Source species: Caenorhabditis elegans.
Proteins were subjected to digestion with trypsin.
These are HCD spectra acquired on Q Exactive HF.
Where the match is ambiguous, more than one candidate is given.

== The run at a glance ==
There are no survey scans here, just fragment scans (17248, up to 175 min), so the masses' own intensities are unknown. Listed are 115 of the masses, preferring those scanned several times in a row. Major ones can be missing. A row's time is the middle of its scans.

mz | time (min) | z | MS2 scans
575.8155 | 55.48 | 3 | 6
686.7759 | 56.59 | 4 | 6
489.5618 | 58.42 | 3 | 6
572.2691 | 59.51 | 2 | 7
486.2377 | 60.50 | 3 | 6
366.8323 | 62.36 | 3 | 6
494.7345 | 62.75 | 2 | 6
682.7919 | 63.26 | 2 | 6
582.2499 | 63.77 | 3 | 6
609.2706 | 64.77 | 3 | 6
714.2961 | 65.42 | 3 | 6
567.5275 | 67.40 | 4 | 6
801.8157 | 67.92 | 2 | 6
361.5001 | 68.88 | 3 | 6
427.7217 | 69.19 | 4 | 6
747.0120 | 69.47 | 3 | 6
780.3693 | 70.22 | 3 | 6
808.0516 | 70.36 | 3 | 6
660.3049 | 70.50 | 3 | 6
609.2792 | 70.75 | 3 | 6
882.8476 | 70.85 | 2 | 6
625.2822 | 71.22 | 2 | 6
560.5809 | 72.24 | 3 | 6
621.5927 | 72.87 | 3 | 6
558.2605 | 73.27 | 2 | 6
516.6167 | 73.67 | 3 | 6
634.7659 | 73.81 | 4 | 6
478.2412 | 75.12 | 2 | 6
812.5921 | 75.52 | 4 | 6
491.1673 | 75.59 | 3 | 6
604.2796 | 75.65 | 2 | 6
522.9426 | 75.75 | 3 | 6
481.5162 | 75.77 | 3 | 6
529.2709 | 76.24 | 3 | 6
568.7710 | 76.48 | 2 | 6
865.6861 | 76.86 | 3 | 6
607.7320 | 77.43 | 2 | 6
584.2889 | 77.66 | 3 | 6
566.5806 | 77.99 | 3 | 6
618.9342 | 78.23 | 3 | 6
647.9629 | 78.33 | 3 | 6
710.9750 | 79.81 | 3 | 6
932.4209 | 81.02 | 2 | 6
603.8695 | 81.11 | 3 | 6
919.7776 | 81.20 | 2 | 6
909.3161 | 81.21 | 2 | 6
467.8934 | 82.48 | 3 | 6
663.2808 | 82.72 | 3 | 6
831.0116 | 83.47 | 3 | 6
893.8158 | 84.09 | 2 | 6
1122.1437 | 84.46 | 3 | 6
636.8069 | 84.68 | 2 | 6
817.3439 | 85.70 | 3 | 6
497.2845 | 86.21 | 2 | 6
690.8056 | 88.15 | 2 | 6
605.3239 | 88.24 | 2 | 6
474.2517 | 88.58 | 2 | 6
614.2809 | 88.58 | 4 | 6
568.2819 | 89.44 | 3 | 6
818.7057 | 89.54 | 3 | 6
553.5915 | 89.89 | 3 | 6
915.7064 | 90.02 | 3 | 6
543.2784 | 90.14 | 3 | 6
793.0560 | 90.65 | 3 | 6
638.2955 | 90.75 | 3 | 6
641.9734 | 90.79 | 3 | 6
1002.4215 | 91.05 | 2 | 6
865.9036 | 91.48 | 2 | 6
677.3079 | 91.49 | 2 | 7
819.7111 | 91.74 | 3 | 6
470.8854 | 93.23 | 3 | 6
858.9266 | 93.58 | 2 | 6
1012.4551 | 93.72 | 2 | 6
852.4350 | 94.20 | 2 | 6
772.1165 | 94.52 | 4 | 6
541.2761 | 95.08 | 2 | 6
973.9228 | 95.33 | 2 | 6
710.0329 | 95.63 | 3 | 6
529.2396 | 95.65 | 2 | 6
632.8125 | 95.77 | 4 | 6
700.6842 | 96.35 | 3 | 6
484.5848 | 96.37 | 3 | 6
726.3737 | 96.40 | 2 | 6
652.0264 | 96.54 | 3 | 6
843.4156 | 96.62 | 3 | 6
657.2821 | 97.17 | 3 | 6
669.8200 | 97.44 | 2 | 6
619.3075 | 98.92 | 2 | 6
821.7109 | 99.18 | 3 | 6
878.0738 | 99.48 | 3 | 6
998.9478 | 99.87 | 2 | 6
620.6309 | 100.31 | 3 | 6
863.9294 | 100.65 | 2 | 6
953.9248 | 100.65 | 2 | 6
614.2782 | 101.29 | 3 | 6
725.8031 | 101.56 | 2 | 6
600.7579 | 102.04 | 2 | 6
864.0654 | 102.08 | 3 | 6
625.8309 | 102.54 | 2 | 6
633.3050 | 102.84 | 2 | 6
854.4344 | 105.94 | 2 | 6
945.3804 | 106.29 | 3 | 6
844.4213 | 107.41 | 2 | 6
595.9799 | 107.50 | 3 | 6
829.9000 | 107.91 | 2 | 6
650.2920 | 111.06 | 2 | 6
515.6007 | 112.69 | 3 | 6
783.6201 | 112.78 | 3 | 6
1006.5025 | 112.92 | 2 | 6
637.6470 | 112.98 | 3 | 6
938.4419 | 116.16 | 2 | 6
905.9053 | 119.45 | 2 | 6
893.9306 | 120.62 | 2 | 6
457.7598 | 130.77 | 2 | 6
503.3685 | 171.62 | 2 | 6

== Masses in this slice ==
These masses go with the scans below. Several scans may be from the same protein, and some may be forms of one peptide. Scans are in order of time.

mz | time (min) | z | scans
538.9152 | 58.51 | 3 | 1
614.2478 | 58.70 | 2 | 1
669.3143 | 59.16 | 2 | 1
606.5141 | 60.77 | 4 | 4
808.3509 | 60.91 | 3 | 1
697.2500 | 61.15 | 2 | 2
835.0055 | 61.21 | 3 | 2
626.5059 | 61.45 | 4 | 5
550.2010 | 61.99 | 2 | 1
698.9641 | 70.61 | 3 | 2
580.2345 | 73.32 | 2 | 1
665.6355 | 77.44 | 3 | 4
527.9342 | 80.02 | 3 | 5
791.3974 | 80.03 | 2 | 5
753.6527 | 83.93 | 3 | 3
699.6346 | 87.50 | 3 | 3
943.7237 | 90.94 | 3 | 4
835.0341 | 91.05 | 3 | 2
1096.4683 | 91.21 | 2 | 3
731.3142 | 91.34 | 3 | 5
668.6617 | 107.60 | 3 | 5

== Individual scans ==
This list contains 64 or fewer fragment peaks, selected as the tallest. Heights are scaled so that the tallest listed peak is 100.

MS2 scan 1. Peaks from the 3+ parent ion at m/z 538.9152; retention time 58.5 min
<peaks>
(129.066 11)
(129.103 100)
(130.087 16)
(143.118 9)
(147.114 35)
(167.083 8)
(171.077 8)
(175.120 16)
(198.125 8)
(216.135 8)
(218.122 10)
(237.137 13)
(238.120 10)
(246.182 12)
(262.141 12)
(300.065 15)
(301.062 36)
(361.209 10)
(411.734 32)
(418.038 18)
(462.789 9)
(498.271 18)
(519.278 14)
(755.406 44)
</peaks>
Marked peaks: y1-H2O+ at 129.103, y1-NH3+ at 130.087, y1+ at 147.114, b2-H2O+ at 198.125, b2+ at 216.135, y2+ at 262.141, y3+ at 361.209, y4+ at 498.271, y7+ at 755.406
Peptide: KSS(ph)TTSSTGSLHVDK - unlikely or KSSTTS(ph)STGSLHVDK - unlikely or KSSTTSS(ph)TGSLHVDK - unlikely or KSST(ph)TSSTGSLHVDK - unlikely
These differ only in where the modification sits.
Protein: Cyclin-dependent kinase inhibitor (CELE_T10G3.8, A4UVL0), if the peptide is right

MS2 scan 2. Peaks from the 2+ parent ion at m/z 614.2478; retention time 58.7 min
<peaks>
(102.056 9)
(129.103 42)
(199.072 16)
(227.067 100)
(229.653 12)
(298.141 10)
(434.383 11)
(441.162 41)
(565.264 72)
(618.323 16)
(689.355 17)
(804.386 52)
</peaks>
Marked peaks: immonium E at 102.056, y1-H2O+ at 129.103, b2-H3PO4+ at 227.067, b4-H3PO4+ at 441.162, parent-H3PO4++ at 565.264, y5+ at 618.323, y6+ at 689.355, y7+ at 804.386
Peptide: (ac)-S(ph)DVDADEARK - probable
Protein: Troponin I 4 (tni-4, O44572)

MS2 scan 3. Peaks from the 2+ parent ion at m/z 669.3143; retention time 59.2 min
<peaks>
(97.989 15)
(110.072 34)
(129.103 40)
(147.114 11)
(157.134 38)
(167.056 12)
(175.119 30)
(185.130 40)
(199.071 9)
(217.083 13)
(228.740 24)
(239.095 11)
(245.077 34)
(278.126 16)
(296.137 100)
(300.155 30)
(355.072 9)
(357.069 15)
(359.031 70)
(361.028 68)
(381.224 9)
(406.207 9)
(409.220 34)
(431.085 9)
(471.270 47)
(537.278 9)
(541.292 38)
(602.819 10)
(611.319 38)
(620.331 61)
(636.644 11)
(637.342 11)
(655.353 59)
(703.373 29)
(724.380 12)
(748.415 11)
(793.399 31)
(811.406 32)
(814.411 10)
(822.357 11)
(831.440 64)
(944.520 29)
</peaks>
Marked peaks: immonium H at 110.072, y1+ at 175.119, b3-H2O+ at 278.126, b3+ at 296.137, a4+ at 381.224, b4+ at 409.220, b5+ at 537.278, y10-H3PO4++ at 541.292, y6+ at 620.331, y7-H3PO4+ at 703.373, y8-H3PO4+ at 831.440, y9-H3PO4+ at 944.520
Peptide: ASHIQT(ph)TVASSR - probable
Protein: Intermediate filament protein ifb-2 (ifb-2, Q19286)

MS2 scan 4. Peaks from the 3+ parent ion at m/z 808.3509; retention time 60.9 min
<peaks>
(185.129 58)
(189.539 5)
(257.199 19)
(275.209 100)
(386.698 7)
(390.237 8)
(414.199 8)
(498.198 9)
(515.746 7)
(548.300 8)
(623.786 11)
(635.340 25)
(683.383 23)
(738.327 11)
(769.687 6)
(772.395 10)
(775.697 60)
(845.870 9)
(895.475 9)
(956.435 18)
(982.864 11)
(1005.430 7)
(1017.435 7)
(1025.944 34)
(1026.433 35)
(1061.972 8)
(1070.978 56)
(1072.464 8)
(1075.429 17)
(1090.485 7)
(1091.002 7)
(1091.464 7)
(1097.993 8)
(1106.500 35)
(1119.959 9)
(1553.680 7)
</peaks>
Marked peaks: b2+ at 185.129, y2-H2O+ at 257.199, y2+ at 275.209, y7++ at 386.698, y3+ at 390.237, b5+ at 414.199, y9++ at 515.746, y5+ at 548.300, y11++ at 623.786, y6+ at 635.340, b7+ at 683.383, y7+ at 772.395, parent-H3PO4+++ at 775.697, b16-H3PO4++ at 845.870, b9+ at 895.475, y17-H3PO4++ at 956.435, y17++ at 1005.430, b20-H3PO4++ at 1025.944, y20-H3PO4++ at 1070.978, y19++ at 1091.464, y21-H3PO4++ at 1106.500, y20++ at 1119.959, b15-H3PO4+ at 1553.680
Peptide: LAGGDIRPDS(ph)DTDEEHSSADKK - probable or LAGGDIRPDSDT(ph)DEEHSSADKK - unlikely
These differ only in where the modification sits.
Protein: Chromo domain-containing protein cec-1 (cec-1, P34618)

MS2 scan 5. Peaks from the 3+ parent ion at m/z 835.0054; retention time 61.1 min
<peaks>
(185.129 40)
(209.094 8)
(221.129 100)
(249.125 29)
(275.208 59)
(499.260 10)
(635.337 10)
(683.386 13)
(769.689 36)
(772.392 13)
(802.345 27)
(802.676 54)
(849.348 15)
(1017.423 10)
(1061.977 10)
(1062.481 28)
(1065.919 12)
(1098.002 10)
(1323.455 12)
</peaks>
Compared with scan 4, this peptide measures about 79.96 Da heavier. Recurring here: scan 4's b2+, b7+, y2+, y6+ and y7+.
Marked peaks: b2+ at 185.129, y2+ at 275.208, y6+ at 635.337, b7+ at 683.386, y7+ at 772.392, parent-H3PO4+++ at 802.345, parent-H3PO4+++ iso1 at 802.676, b10+ at 1062.481, b20-H3PO4++ at 1065.919
Peptide: LAGGDIRPDS(ph)DT(ph)DEEHSSADKK - probable
Protein: Chromo domain-containing protein cec-1 (cec-1, P34618)

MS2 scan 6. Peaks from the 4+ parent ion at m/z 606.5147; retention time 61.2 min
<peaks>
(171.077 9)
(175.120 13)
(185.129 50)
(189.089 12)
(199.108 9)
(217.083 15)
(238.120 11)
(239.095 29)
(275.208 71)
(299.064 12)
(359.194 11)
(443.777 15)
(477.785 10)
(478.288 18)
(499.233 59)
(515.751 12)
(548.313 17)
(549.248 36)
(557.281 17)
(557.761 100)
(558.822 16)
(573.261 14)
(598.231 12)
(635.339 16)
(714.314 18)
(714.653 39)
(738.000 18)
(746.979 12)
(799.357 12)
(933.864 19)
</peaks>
The same neutral mass as scan 4, at another charge and at about the same time. Shared peaks include scan 4's b2+, y2+, y5+, y6+ and y9++.
Marked peaks: b2+ at 185.129, y2+ at 275.208, y9++ at 515.751, y5+ at 548.313, y10++ at 573.261, y6+ at 635.339, y20+++ at 746.979
Peptide: LAGGDIRPDS(ph)DTDEEHSSADKK - likely or LAGGDIRPDSDT(ph)DEEHSSADKK - unlikely
These differ only in where the modification sits.
Protein: Chromo domain-containing protein cec-1 (cec-1, P34618)

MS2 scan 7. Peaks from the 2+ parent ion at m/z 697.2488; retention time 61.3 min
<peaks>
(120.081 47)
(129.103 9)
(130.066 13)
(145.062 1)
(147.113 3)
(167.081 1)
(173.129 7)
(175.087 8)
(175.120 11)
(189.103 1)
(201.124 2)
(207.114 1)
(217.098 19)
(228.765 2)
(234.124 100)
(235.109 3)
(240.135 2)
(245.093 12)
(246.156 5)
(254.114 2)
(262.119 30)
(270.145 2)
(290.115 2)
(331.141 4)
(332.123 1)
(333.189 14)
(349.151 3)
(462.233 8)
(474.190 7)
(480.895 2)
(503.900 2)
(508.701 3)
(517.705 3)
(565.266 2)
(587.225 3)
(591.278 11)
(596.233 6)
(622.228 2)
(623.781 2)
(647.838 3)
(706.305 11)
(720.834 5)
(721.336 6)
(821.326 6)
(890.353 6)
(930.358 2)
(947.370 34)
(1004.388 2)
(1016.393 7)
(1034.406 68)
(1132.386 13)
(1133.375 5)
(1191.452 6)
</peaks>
Marked peaks: immonium F at 120.081, int SG at 145.062, y1+ at 175.120, int FS-CO at 207.114, int FS-H2O at 217.098, a2+ at 234.124, int FS at 235.109, b2-NH3+ at 245.093, y2+ at 246.156, b2+ at 262.119, b3-H2O+ at 331.141, b3-NH3+ at 332.123, y3+ at 333.189, b3+ at 349.151, y4+ at 462.233, y9-H3PO4++ at 474.190, y10-H3PO4++ at 517.705, y5+ at 591.278, y6+ at 706.305, y7+ at 821.326, y8-H3PO4+ at 890.353, y9-H3PO4+ at 947.370, y10-H3PO4+ at 1034.406, y10+ at 1132.386
Peptide: NFSGS(ph)DDEESAR - confident
Protein: Bromo domain-containing protein (pbrm-1, G5EEY5)

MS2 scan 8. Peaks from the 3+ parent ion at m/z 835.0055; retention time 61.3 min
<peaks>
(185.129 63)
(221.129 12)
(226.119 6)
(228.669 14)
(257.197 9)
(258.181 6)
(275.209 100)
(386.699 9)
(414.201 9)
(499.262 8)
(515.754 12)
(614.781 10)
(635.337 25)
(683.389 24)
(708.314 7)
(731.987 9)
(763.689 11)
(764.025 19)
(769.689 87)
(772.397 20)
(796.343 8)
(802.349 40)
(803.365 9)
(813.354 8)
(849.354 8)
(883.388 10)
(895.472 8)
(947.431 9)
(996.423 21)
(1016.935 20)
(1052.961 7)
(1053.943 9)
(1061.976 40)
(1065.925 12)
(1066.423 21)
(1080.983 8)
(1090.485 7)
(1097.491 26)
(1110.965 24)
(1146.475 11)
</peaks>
Same precursor as scan 5 and at about the same time. Recurring here: that scan's b2+, b7+, y2+, y6+ and y7+.
Marked peaks: b2+ at 185.129, y2-H2O+ at 257.197, y2-NH3+ at 258.181, y2+ at 275.209, y7++ at 386.699, b5+ at 414.201, y11-H3PO4++ at 614.781, y6+ at 635.337, b7+ at 683.389, y7+ at 772.397, parent-H3PO4+++ at 802.349, b9+ at 895.472, y17-H3PO4++ at 996.423, y18-H3PO4++ at 1053.943, b20-H3PO4++ at 1065.925, b20-H3PO4++ iso1 at 1066.423, y20-H3PO4++ at 1110.965, y21-H3PO4++ at 1146.475
Peptide: LAGGDIRPDS(ph)DT(ph)DEEHSSADKK - probable
Protein: Chromo domain-containing protein cec-1 (cec-1, P34618)

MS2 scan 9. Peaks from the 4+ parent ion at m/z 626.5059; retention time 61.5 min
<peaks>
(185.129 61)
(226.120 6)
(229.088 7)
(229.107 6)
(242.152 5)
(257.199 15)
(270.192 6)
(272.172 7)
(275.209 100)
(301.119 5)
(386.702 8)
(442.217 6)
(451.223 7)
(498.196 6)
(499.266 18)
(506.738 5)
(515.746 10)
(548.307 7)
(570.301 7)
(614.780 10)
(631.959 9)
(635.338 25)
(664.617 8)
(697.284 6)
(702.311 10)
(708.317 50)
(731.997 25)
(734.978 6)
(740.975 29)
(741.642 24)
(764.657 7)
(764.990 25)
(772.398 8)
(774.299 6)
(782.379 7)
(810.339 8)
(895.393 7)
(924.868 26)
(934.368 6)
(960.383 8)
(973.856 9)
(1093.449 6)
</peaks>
The same neutral mass as scan 5, at another charge and at about the same time. Shared peaks include that scan's b2+, y2+, y6+ and y7+.
Marked peaks: b2+ at 185.129, b3+ at 242.152, y2-H2O+ at 257.199, int IR at 270.192, y2+ at 275.209, y7++ at 386.702, y8-H2O++ at 442.217, y8++ at 451.223, y9-H2O++ at 506.738, y9++ at 515.746, y5+ at 548.307, y11-H3PO4++ at 614.780, y6+ at 635.338, y17+++ at 697.284, y7+ at 772.398
Peptide: LAGGDIRPDS(ph)DT(ph)DEEHSSADKK - probable
Protein: Chromo domain-containing protein cec-1 (cec-1, P34618)

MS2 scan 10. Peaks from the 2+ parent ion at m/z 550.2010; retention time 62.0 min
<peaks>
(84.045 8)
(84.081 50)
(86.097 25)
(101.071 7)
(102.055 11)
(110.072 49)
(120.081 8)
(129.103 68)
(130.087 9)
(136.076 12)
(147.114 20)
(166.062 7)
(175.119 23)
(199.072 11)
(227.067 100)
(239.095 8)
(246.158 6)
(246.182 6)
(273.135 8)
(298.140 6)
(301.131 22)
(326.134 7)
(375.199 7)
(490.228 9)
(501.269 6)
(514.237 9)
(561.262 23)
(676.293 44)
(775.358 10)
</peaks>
Relative to scan 2, the neutral mass is about 128.09 Da lighter. Moved by the same mass: that scan's y5+ to 490.228 (y4+ here), y6+ to 561.262 (y5+ here), y7+ to 676.293 (y6+ here).
Marked peaks: immonium E-H2O at 84.045, immonium E at 102.055, y1+ at 175.119, b2-H3PO4+ at 227.067, y2+ at 246.158, b3-H3PO4+ at 326.134, y3+ at 375.199, y4+ at 490.228, y5+ at 561.262, y6+ at 676.293, y7+ at 775.358
Peptide: (ac)-S(ph)DVDADEAR - confident
Protein: Troponin I 4 (tni-4, O44572)

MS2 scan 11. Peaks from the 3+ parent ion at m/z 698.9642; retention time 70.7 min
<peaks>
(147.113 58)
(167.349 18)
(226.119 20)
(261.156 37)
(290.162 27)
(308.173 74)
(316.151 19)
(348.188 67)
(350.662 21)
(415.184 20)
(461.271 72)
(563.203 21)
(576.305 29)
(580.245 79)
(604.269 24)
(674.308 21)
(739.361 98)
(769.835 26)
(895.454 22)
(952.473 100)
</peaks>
Marked peaks: y1+ at 147.113, y2+ at 261.156, b3-H2O+ at 290.162, b3+ at 308.173, b6++ at 316.151, y3+ at 348.188, b7-H3PO4++ at 350.662, b8-H3PO4++ at 415.184, y4+ at 461.271, b10-H2O++ at 563.203, y5+ at 576.305, b12-H3PO4++ at 580.245, y6+ at 739.361, y8+ at 895.454, y9+ at 952.473
Peptide: GIHGEHS(ph)ESEGGVYDISNK - probable
Protein: Probable arginine kinase F46H5.3 (F46H5.3, Q10454)

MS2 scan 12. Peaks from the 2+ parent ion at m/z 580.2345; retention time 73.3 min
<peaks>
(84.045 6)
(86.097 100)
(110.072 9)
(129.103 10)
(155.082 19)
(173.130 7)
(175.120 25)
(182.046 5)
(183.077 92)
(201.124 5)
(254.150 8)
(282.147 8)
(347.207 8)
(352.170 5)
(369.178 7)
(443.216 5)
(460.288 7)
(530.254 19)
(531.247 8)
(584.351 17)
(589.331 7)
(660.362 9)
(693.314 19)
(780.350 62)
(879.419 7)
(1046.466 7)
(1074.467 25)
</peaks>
Marked peaks: immonium H at 110.072, y1+ at 175.120, b2-H3PO4+ at 183.077, b3-H3PO4+ at 282.147, b4-H3PO4+ at 369.178, y3+ at 443.216, y4+ at 530.254, parent-H3PO4++ at 531.247, y5+ at 693.314, y6+ at 780.350, y7+ at 879.419
Peptide: (ac)-S(ph)AVSYSMHR - confident
Protein: Intermediate filament protein ifb-2 (ifb-2, Q19286)

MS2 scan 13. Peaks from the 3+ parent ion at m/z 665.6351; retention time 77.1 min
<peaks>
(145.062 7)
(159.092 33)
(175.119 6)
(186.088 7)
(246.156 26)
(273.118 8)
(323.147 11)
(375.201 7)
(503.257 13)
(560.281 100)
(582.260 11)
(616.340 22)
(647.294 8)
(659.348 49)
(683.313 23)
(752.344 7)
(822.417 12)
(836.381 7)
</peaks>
Marked peaks: -
Peptide: unassigned

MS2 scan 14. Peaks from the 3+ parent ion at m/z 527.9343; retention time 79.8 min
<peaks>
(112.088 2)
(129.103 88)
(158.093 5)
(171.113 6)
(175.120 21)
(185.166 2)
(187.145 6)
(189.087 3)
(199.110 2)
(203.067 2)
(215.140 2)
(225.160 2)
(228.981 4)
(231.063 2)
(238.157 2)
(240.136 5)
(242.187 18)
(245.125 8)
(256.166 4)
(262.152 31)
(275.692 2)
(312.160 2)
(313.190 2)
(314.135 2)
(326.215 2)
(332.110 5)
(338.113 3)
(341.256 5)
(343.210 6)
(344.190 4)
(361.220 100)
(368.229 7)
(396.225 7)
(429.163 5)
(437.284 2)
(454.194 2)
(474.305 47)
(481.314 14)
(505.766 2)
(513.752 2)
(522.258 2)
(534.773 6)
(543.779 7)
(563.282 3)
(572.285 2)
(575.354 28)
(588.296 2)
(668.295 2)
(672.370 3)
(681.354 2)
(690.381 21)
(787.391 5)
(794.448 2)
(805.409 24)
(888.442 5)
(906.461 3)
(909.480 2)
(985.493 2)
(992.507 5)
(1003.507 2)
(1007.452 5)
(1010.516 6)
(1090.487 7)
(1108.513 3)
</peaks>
Marked peaks: immonium R-NH3 at 112.088, y1-NH3+ at 158.093, int PT-CO at 171.113, y1+ at 175.120, int TI-CO at 187.145, int PT at 199.110, int DD-CO at 203.067, int TI at 215.140, b2-NH3+ at 225.160, int DD at 231.063, b2+ at 242.187, y2-NH3+ at 245.125, y2+ at 262.152, int PTD at 314.135, int TDD at 332.110, int VGT(ph) at 338.113, b3+ at 341.256, y3-H2O+ at 343.210, y3-NH3+ at 344.190, y3+ at 361.220, int PTDD at 429.163, y4+ at 474.305, b5-H3PO4+ at 481.314, b10-H3PO4++ at 505.766, parent-NH3+++ at 522.258, y10-H3PO4++ at 543.779, y11-H3PO4++ at 572.285, y5+ at 575.354, y6-H2O+ at 672.370, y6+ at 690.381, y7-H2O+ at 787.391, b8-H3PO4+ at 794.448, y7+ at 805.409, y8-H2O+ at 888.442, y8+ at 906.461, b9-H3PO4+ at 909.480, y9-H2O+ at 985.493, y9+ at 1003.507, b9+ at 1007.452, b10-H3PO4+ at 1010.516, b10-H2O+ at 1090.487
Peptide: LKVGT(ph)PTDDTIVSR - probable
Protein: Tumor protein p53-inducible protein 11 (CELE_Y9C12A.1, Q9N4P4)

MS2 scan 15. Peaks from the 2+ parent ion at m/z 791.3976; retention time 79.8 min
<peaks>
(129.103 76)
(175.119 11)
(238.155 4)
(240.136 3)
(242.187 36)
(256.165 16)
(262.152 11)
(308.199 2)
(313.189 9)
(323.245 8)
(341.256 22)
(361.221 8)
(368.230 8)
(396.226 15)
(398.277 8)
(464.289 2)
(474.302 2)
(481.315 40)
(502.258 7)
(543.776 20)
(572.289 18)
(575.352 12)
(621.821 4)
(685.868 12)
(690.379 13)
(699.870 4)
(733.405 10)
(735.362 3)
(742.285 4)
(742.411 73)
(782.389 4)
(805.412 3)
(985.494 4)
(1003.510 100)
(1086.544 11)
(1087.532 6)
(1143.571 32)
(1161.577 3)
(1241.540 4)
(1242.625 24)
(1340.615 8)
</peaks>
Same neutral mass as scan 14, at another charge and at about the same time. The peaks in common include that scan's y1+, y2+, y3+, y4+, y5+, y6+, y7+ and y9+.
Marked peaks: y1+ at 175.119, b2+ at 242.187, y2+ at 262.152, b3-H2O+ at 323.245, b3+ at 341.256, y3+ at 361.221, b4+ at 398.277, y4+ at 474.302, b5-H3PO4+ at 481.315, y9++ at 502.258, y10-H3PO4++ at 543.776, y11-H3PO4++ at 572.289, y5+ at 575.352, y12-H3PO4++ at 621.821, y13-H3PO4++ at 685.868, y6+ at 690.379, parent-H3PO4++ at 742.411, parent-H2O++ at 782.389, y7+ at 805.412, y9-H2O+ at 985.494, y9+ at 1003.510, y10-H3PO4+ at 1086.544, y11-H3PO4+ at 1143.571, y11+ at 1241.540, y12-H3PO4+ at 1242.625, y12+ at 1340.615
Peptide: LKVGT(ph)PTDDTIVSR - confident
Protein: Tumor protein p53-inducible protein 11 (CELE_Y9C12A.1, Q9N4P4)

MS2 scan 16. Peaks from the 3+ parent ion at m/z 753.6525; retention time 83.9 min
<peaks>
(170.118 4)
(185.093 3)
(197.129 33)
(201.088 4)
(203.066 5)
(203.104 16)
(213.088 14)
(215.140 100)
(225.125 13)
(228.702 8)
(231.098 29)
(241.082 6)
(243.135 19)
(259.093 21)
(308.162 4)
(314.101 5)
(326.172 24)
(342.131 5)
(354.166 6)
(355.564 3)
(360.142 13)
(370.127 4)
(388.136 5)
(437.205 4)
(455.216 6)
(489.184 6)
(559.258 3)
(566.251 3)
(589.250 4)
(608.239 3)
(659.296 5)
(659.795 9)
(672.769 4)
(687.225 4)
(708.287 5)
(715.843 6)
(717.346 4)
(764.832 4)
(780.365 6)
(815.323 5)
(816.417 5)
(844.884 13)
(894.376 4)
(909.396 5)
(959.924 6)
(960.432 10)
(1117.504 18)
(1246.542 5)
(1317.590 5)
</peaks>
Marked peaks: int AE at 201.088, y2-H3PO4+ at 203.066, int TE-CO at 203.104, int TE-H2O at 213.088, a2+ at 215.140, b2-H2O+ at 225.125, int TE at 231.098, int EE-H2O at 241.082, b2+ at 243.135, int EE at 259.093, b3-H2O+ at 326.172, int TEE-H2O at 342.131, int TEE at 360.142, int EEE-H2O at 370.127, int EEE at 388.136, b4-H2O+ at 455.216, int TEEE at 489.184, y10-H3PO4++ at 559.258, y5-H3PO4+ at 589.250, y10++ at 608.239, y12-H3PO4++ at 659.296, y11++ at 672.769, y5+ at 687.225, y12++ at 708.287, y13-H3PO4++ at 715.843, y6-H3PO4+ at 717.346, y13++ at 764.832, y14-H3PO4++ at 780.365, y6+ at 815.323, y7-H3PO4+ at 816.417, y15-H3PO4++ at 844.884, y16-H3PO4++ at 909.396, y17-H3PO4++ at 959.924, y17-H3PO4++ iso1 at 960.432, y10-H3PO4+ at 1117.504, y11-H3PO4+ at 1246.542, y12-H3PO4+ at 1317.590
Peptide: EITEEELAEGEDVKKEES(ph)D - confident
Protein: FHA domain-containing protein (pmlr-1, P91125)

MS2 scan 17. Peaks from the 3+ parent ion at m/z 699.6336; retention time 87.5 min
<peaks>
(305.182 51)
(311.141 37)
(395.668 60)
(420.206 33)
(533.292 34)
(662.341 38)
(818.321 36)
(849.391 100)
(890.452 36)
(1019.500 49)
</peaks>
Marked peaks: y3+ at 305.182, b5-H3PO4++ at 311.141, y4+ at 420.206, y5+ at 533.292, y6+ at 662.341, b6+ at 818.321, b7-H3PO4+ at 849.391, y8+ at 890.452, y9+ at 1019.500
Peptide: RHES(ph)EVEMEDIEIDGTK - confident
Protein: Bromo domain-containing protein (pbrm-1, G5EEY5)

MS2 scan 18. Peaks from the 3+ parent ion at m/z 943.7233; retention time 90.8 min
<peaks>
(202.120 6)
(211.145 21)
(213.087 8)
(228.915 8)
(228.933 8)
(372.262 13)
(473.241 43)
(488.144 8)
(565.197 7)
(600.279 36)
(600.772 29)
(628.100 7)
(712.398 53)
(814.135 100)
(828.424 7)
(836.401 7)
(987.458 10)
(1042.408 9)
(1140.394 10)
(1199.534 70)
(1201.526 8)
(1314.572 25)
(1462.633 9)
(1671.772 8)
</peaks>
Marked peaks: a2+ at 202.120, int PL at 211.145, b2-NH3+ at 213.087, y3+ at 372.262, int PLFD at 473.241, int DPDC(cam) at 488.144, y10++ at 600.279, y6+ at 712.398, y14++ at 836.401, y8+ at 987.458, b11-H2O+ at 1140.394, y10+ at 1199.534, y11+ at 1314.572, y14+ at 1671.772
Peptide: QTS(ph)GSNSDTEAPLFDPDC(cam)DPENPKK - unlikely or QTSGSNS(ph)DTEAPLFDPDC(cam)DPENPKK - unlikely or QTSGS(ph)NSDTEAPLFDPDC(cam)DPENPKK - unlikely or QTSGSNSDT(ph)EAPLFDPDC(cam)DPENPKK - unlikely
These differ only in where the modification sits.
Protein: L-serine deaminase (srdh-1, Q21080)

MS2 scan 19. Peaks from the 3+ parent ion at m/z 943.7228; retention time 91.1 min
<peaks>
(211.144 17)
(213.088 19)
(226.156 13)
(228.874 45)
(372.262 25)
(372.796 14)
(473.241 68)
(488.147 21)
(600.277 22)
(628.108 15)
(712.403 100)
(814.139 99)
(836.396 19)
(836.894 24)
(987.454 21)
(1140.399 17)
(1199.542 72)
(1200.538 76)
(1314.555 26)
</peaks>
Marked peaks: int PL at 211.144, b2-NH3+ at 213.088, int PK at 226.156, y3+ at 372.262, int PLFD at 473.241, int DPDC(cam) at 488.147, y10++ at 600.277, y6+ at 712.403, y14++ at 836.396, y14++ iso1 at 836.894, y8+ at 987.454, b11-H2O+ at 1140.399, y10+ at 1199.542, y10+ iso1 at 1200.538, y11+ at 1314.555
Peptide: QTSGSNS(ph)DTEAPLFDPDC(cam)DPENPKK - unlikely or QTS(ph)GSNSDTEAPLFDPDC(cam)DPENPKK - unlikely or QTSGS(ph)NSDTEAPLFDPDC(cam)DPENPKK - unlikely or QTSGSNSDT(ph)EAPLFDPDC(cam)DPENPKK - unlikely
These differ only in where the modification sits.
Protein: L-serine deaminase (srdh-1, Q21080)

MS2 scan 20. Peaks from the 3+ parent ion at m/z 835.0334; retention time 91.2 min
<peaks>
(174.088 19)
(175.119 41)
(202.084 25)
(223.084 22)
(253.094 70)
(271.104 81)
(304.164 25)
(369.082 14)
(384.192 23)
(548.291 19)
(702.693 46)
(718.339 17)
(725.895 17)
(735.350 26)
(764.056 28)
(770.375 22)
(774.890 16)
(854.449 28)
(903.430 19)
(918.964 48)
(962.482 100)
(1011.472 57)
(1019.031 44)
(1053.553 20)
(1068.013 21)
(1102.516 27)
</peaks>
Marked peaks: a2+ at 174.088, y1+ at 175.119, b2+ at 202.084, b3-H3PO4+ at 271.104, y2+ at 304.164, b3+ at 369.082, b4-H3PO4+ at 384.192, y9-H3PO4++ at 548.291, y11++ at 718.339, y12-H3PO4++ at 725.895, y12++ at 774.890, y15-H3PO4++ at 854.449, y15++ at 903.430, y16-H3PO4++ at 918.964, y17-H3PO4++ at 962.482, y17++ at 1011.472, y18-H3PO4++ at 1019.031, y18++ at 1068.013, y19-H3PO4++ at 1102.516
Peptide: NSS(ph)LSEGEALIES(ph)RPPSREER - possible or NSS(ph)LSEGEALIESRPPS(ph)REER - possible
These differ only in where the modification sits.
Protein: Mitogen-activated protein kinase kinase kinase nsy-1 (nsy-1, Q21029)

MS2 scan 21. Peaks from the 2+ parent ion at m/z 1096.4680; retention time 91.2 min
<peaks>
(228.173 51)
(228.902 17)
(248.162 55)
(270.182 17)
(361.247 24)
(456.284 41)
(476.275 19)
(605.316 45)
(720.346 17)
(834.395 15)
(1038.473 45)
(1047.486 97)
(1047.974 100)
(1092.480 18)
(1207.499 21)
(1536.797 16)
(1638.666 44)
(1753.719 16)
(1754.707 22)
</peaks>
Marked peaks: b2+ at 228.173, y2+ at 248.162, y3+ at 361.247, b4+ at 456.284, y4+ at 476.275, y5+ at 605.316, y6+ at 720.346, y7+ at 834.395, parent-H3PO4++ at 1047.486, y9+ at 1092.480, y10+ at 1207.499, y15-H3PO4+ at 1753.719
Peptide: VKLDFS(ph)SQDEENDEDLTK - likely or VKLDFSS(ph)QDEENDEDLTK - unlikely
These differ only in where the modification sits.
Protein: Synaptotagmin-1 (snt-1, P34693)

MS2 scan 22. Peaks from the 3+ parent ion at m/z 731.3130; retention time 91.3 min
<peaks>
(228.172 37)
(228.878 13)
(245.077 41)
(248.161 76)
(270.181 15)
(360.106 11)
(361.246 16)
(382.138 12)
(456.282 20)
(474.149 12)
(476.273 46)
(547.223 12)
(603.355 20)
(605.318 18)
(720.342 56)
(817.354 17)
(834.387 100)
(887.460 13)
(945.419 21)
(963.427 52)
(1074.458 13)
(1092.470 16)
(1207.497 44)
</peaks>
Marked peaks: b2+ at 228.172, int DE at 245.077, y2+ at 248.161, int DED at 360.106, y3+ at 361.246, b4+ at 456.282, int NDED at 474.149, y4+ at 476.273, b5+ at 603.355, y5+ at 605.318, y6+ at 720.342, y7-NH3+ at 817.354, y7+ at 834.387, b8-H3PO4+ at 887.460, y8-H2O+ at 945.419, y8+ at 963.427, y9-H2O+ at 1074.458, y9+ at 1092.470, y10+ at 1207.497
Peptide: VKLDFS(ph)SQDEENDEDLTK - likely or VKLDFSS(ph)QDEENDEDLTK - unlikely
These differ only in where the modification sits.
Protein: Synaptotagmin-1 (snt-1, P34693)

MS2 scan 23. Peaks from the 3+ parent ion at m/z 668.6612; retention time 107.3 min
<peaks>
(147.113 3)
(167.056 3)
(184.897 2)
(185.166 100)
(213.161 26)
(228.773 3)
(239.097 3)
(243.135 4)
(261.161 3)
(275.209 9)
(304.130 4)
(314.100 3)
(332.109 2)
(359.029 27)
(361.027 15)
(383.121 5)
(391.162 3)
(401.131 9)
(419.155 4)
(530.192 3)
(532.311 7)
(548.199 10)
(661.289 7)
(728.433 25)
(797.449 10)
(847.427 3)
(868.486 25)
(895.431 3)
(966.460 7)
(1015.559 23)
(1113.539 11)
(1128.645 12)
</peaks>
Marked peaks: y1+ at 147.113, a2+ at 185.166, b2+ at 213.161, int IE at 243.135, int FL at 261.161, y2+ at 275.209, int EDS-H2O at 314.100, int EDS at 332.109, y4+ at 532.311, y6+ at 728.433, y7-H3PO4+ at 797.449, y15-H3PO4++ at 847.427, y8-H3PO4+ at 868.486, y7+ at 895.431, y9-H3PO4+ at 1015.559, y9+ at 1113.539, y10-H3PO4+ at 1128.645
Peptide: VIEDSSFLFAS(ph)PVQEKK - confident
Protein: Tumor protein p53-inducible protein 11 (CELE_Y9C12A.1, Q9N4P4)

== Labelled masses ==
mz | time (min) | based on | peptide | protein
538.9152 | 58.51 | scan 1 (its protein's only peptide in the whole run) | KSS(ph)TTSSTGSLHVDK (only a guess) | Cyclin-dependent kinase inhibitor (A4UVL0), if the peptide is right (rests on one peptide)
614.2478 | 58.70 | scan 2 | (ac)-S(ph)DVDADEARK | tni-4
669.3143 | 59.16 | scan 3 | ASHIQT(ph)TVASSR | ifb-2
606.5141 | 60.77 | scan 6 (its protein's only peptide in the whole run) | LAGGDIRPDS(ph)DTDEEHSSADKK (site uncertain) | cec-1 (rests on one peptide)
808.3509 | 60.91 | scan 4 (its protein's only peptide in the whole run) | LAGGDIRPDS(ph)DTDEEHSSADKK (site uncertain) | cec-1 (rests on one peptide)
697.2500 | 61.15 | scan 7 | NFSGS(ph)DDEESAR | pbrm-1
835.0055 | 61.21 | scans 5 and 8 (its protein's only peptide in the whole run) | LAGGDIRPDS(ph)DT(ph)DEEHSSADKK | cec-1 (rests on one peptide)
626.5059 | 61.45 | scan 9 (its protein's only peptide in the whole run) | LAGGDIRPDS(ph)DT(ph)DEEHSSADKK | cec-1 (rests on one peptide)
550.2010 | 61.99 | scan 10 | (ac)-S(ph)DVDADEAR | tni-4
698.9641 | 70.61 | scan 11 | GIHGEHS(ph)ESEGGVYDISNK | F46H5.3
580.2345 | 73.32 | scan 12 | (ac)-S(ph)AVSYSMHR | ifb-2
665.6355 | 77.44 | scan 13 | no label | -
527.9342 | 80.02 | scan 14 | LKVGT(ph)PTDDTIVSR | Tumor protein p53-inducible protein 11 (Q9N4P4)
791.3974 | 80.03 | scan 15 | LKVGT(ph)PTDDTIVSR | Tumor protein p53-inducible protein 11 (Q9N4P4)
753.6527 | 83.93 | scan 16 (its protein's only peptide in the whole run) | EITEEELAEGEDVKKEES(ph)D | pmlr-1 (rests on one peptide)
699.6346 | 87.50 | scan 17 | RHES(ph)EVEMEDIEIDGTK | pbrm-1
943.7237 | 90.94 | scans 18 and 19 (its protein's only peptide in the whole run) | QTSGSNS(ph)DTEAPLFDPDC(cam)DPENPKK (site uncertain) | srdh-1 (rests on one peptide)
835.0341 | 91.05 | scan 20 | NSS(ph)LSEGEALIES(ph)RPPSREER (site uncertain) | nsy-1
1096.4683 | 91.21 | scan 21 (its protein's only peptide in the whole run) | VKLDFS(ph)SQDEENDEDLTK (site uncertain) | snt-1 (rests on one peptide)
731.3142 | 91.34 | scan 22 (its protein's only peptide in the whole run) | VKLDFS(ph)SQDEENDEDLTK (site uncertain) | snt-1 (rests on one peptide)
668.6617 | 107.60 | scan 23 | VIEDSSFLFAS(ph)PVQEKK | Tumor protein p53-inducible protein 11 (Q9N4P4)

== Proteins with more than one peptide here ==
- Scans 2 and 10: 2 peptides of Troponin I 4 (tni-4, O44572). These scans cover residues 2-11 of its 194 residues.
- Scans 3 and 12: 2 peptides of Intermediate filament protein ifb-2 (ifb-2, Q19286). These scans cover residues 2-10 and 532-543 of its 543 residues.
- Scans 7 and 17: 2 peptides of Bromo domain-containing protein (pbrm-1, G5EEY5). These scans cover residues 679-690 and 979-995 of its 1883 residues.
- Scans 14, 15 and 23: 2 peptides of Tumor protein p53-inducible protein 11 (CELE_Y9C12A.1, Q9N4P4). These scans cover residues 28-41 and 223-239 of its 258 residues.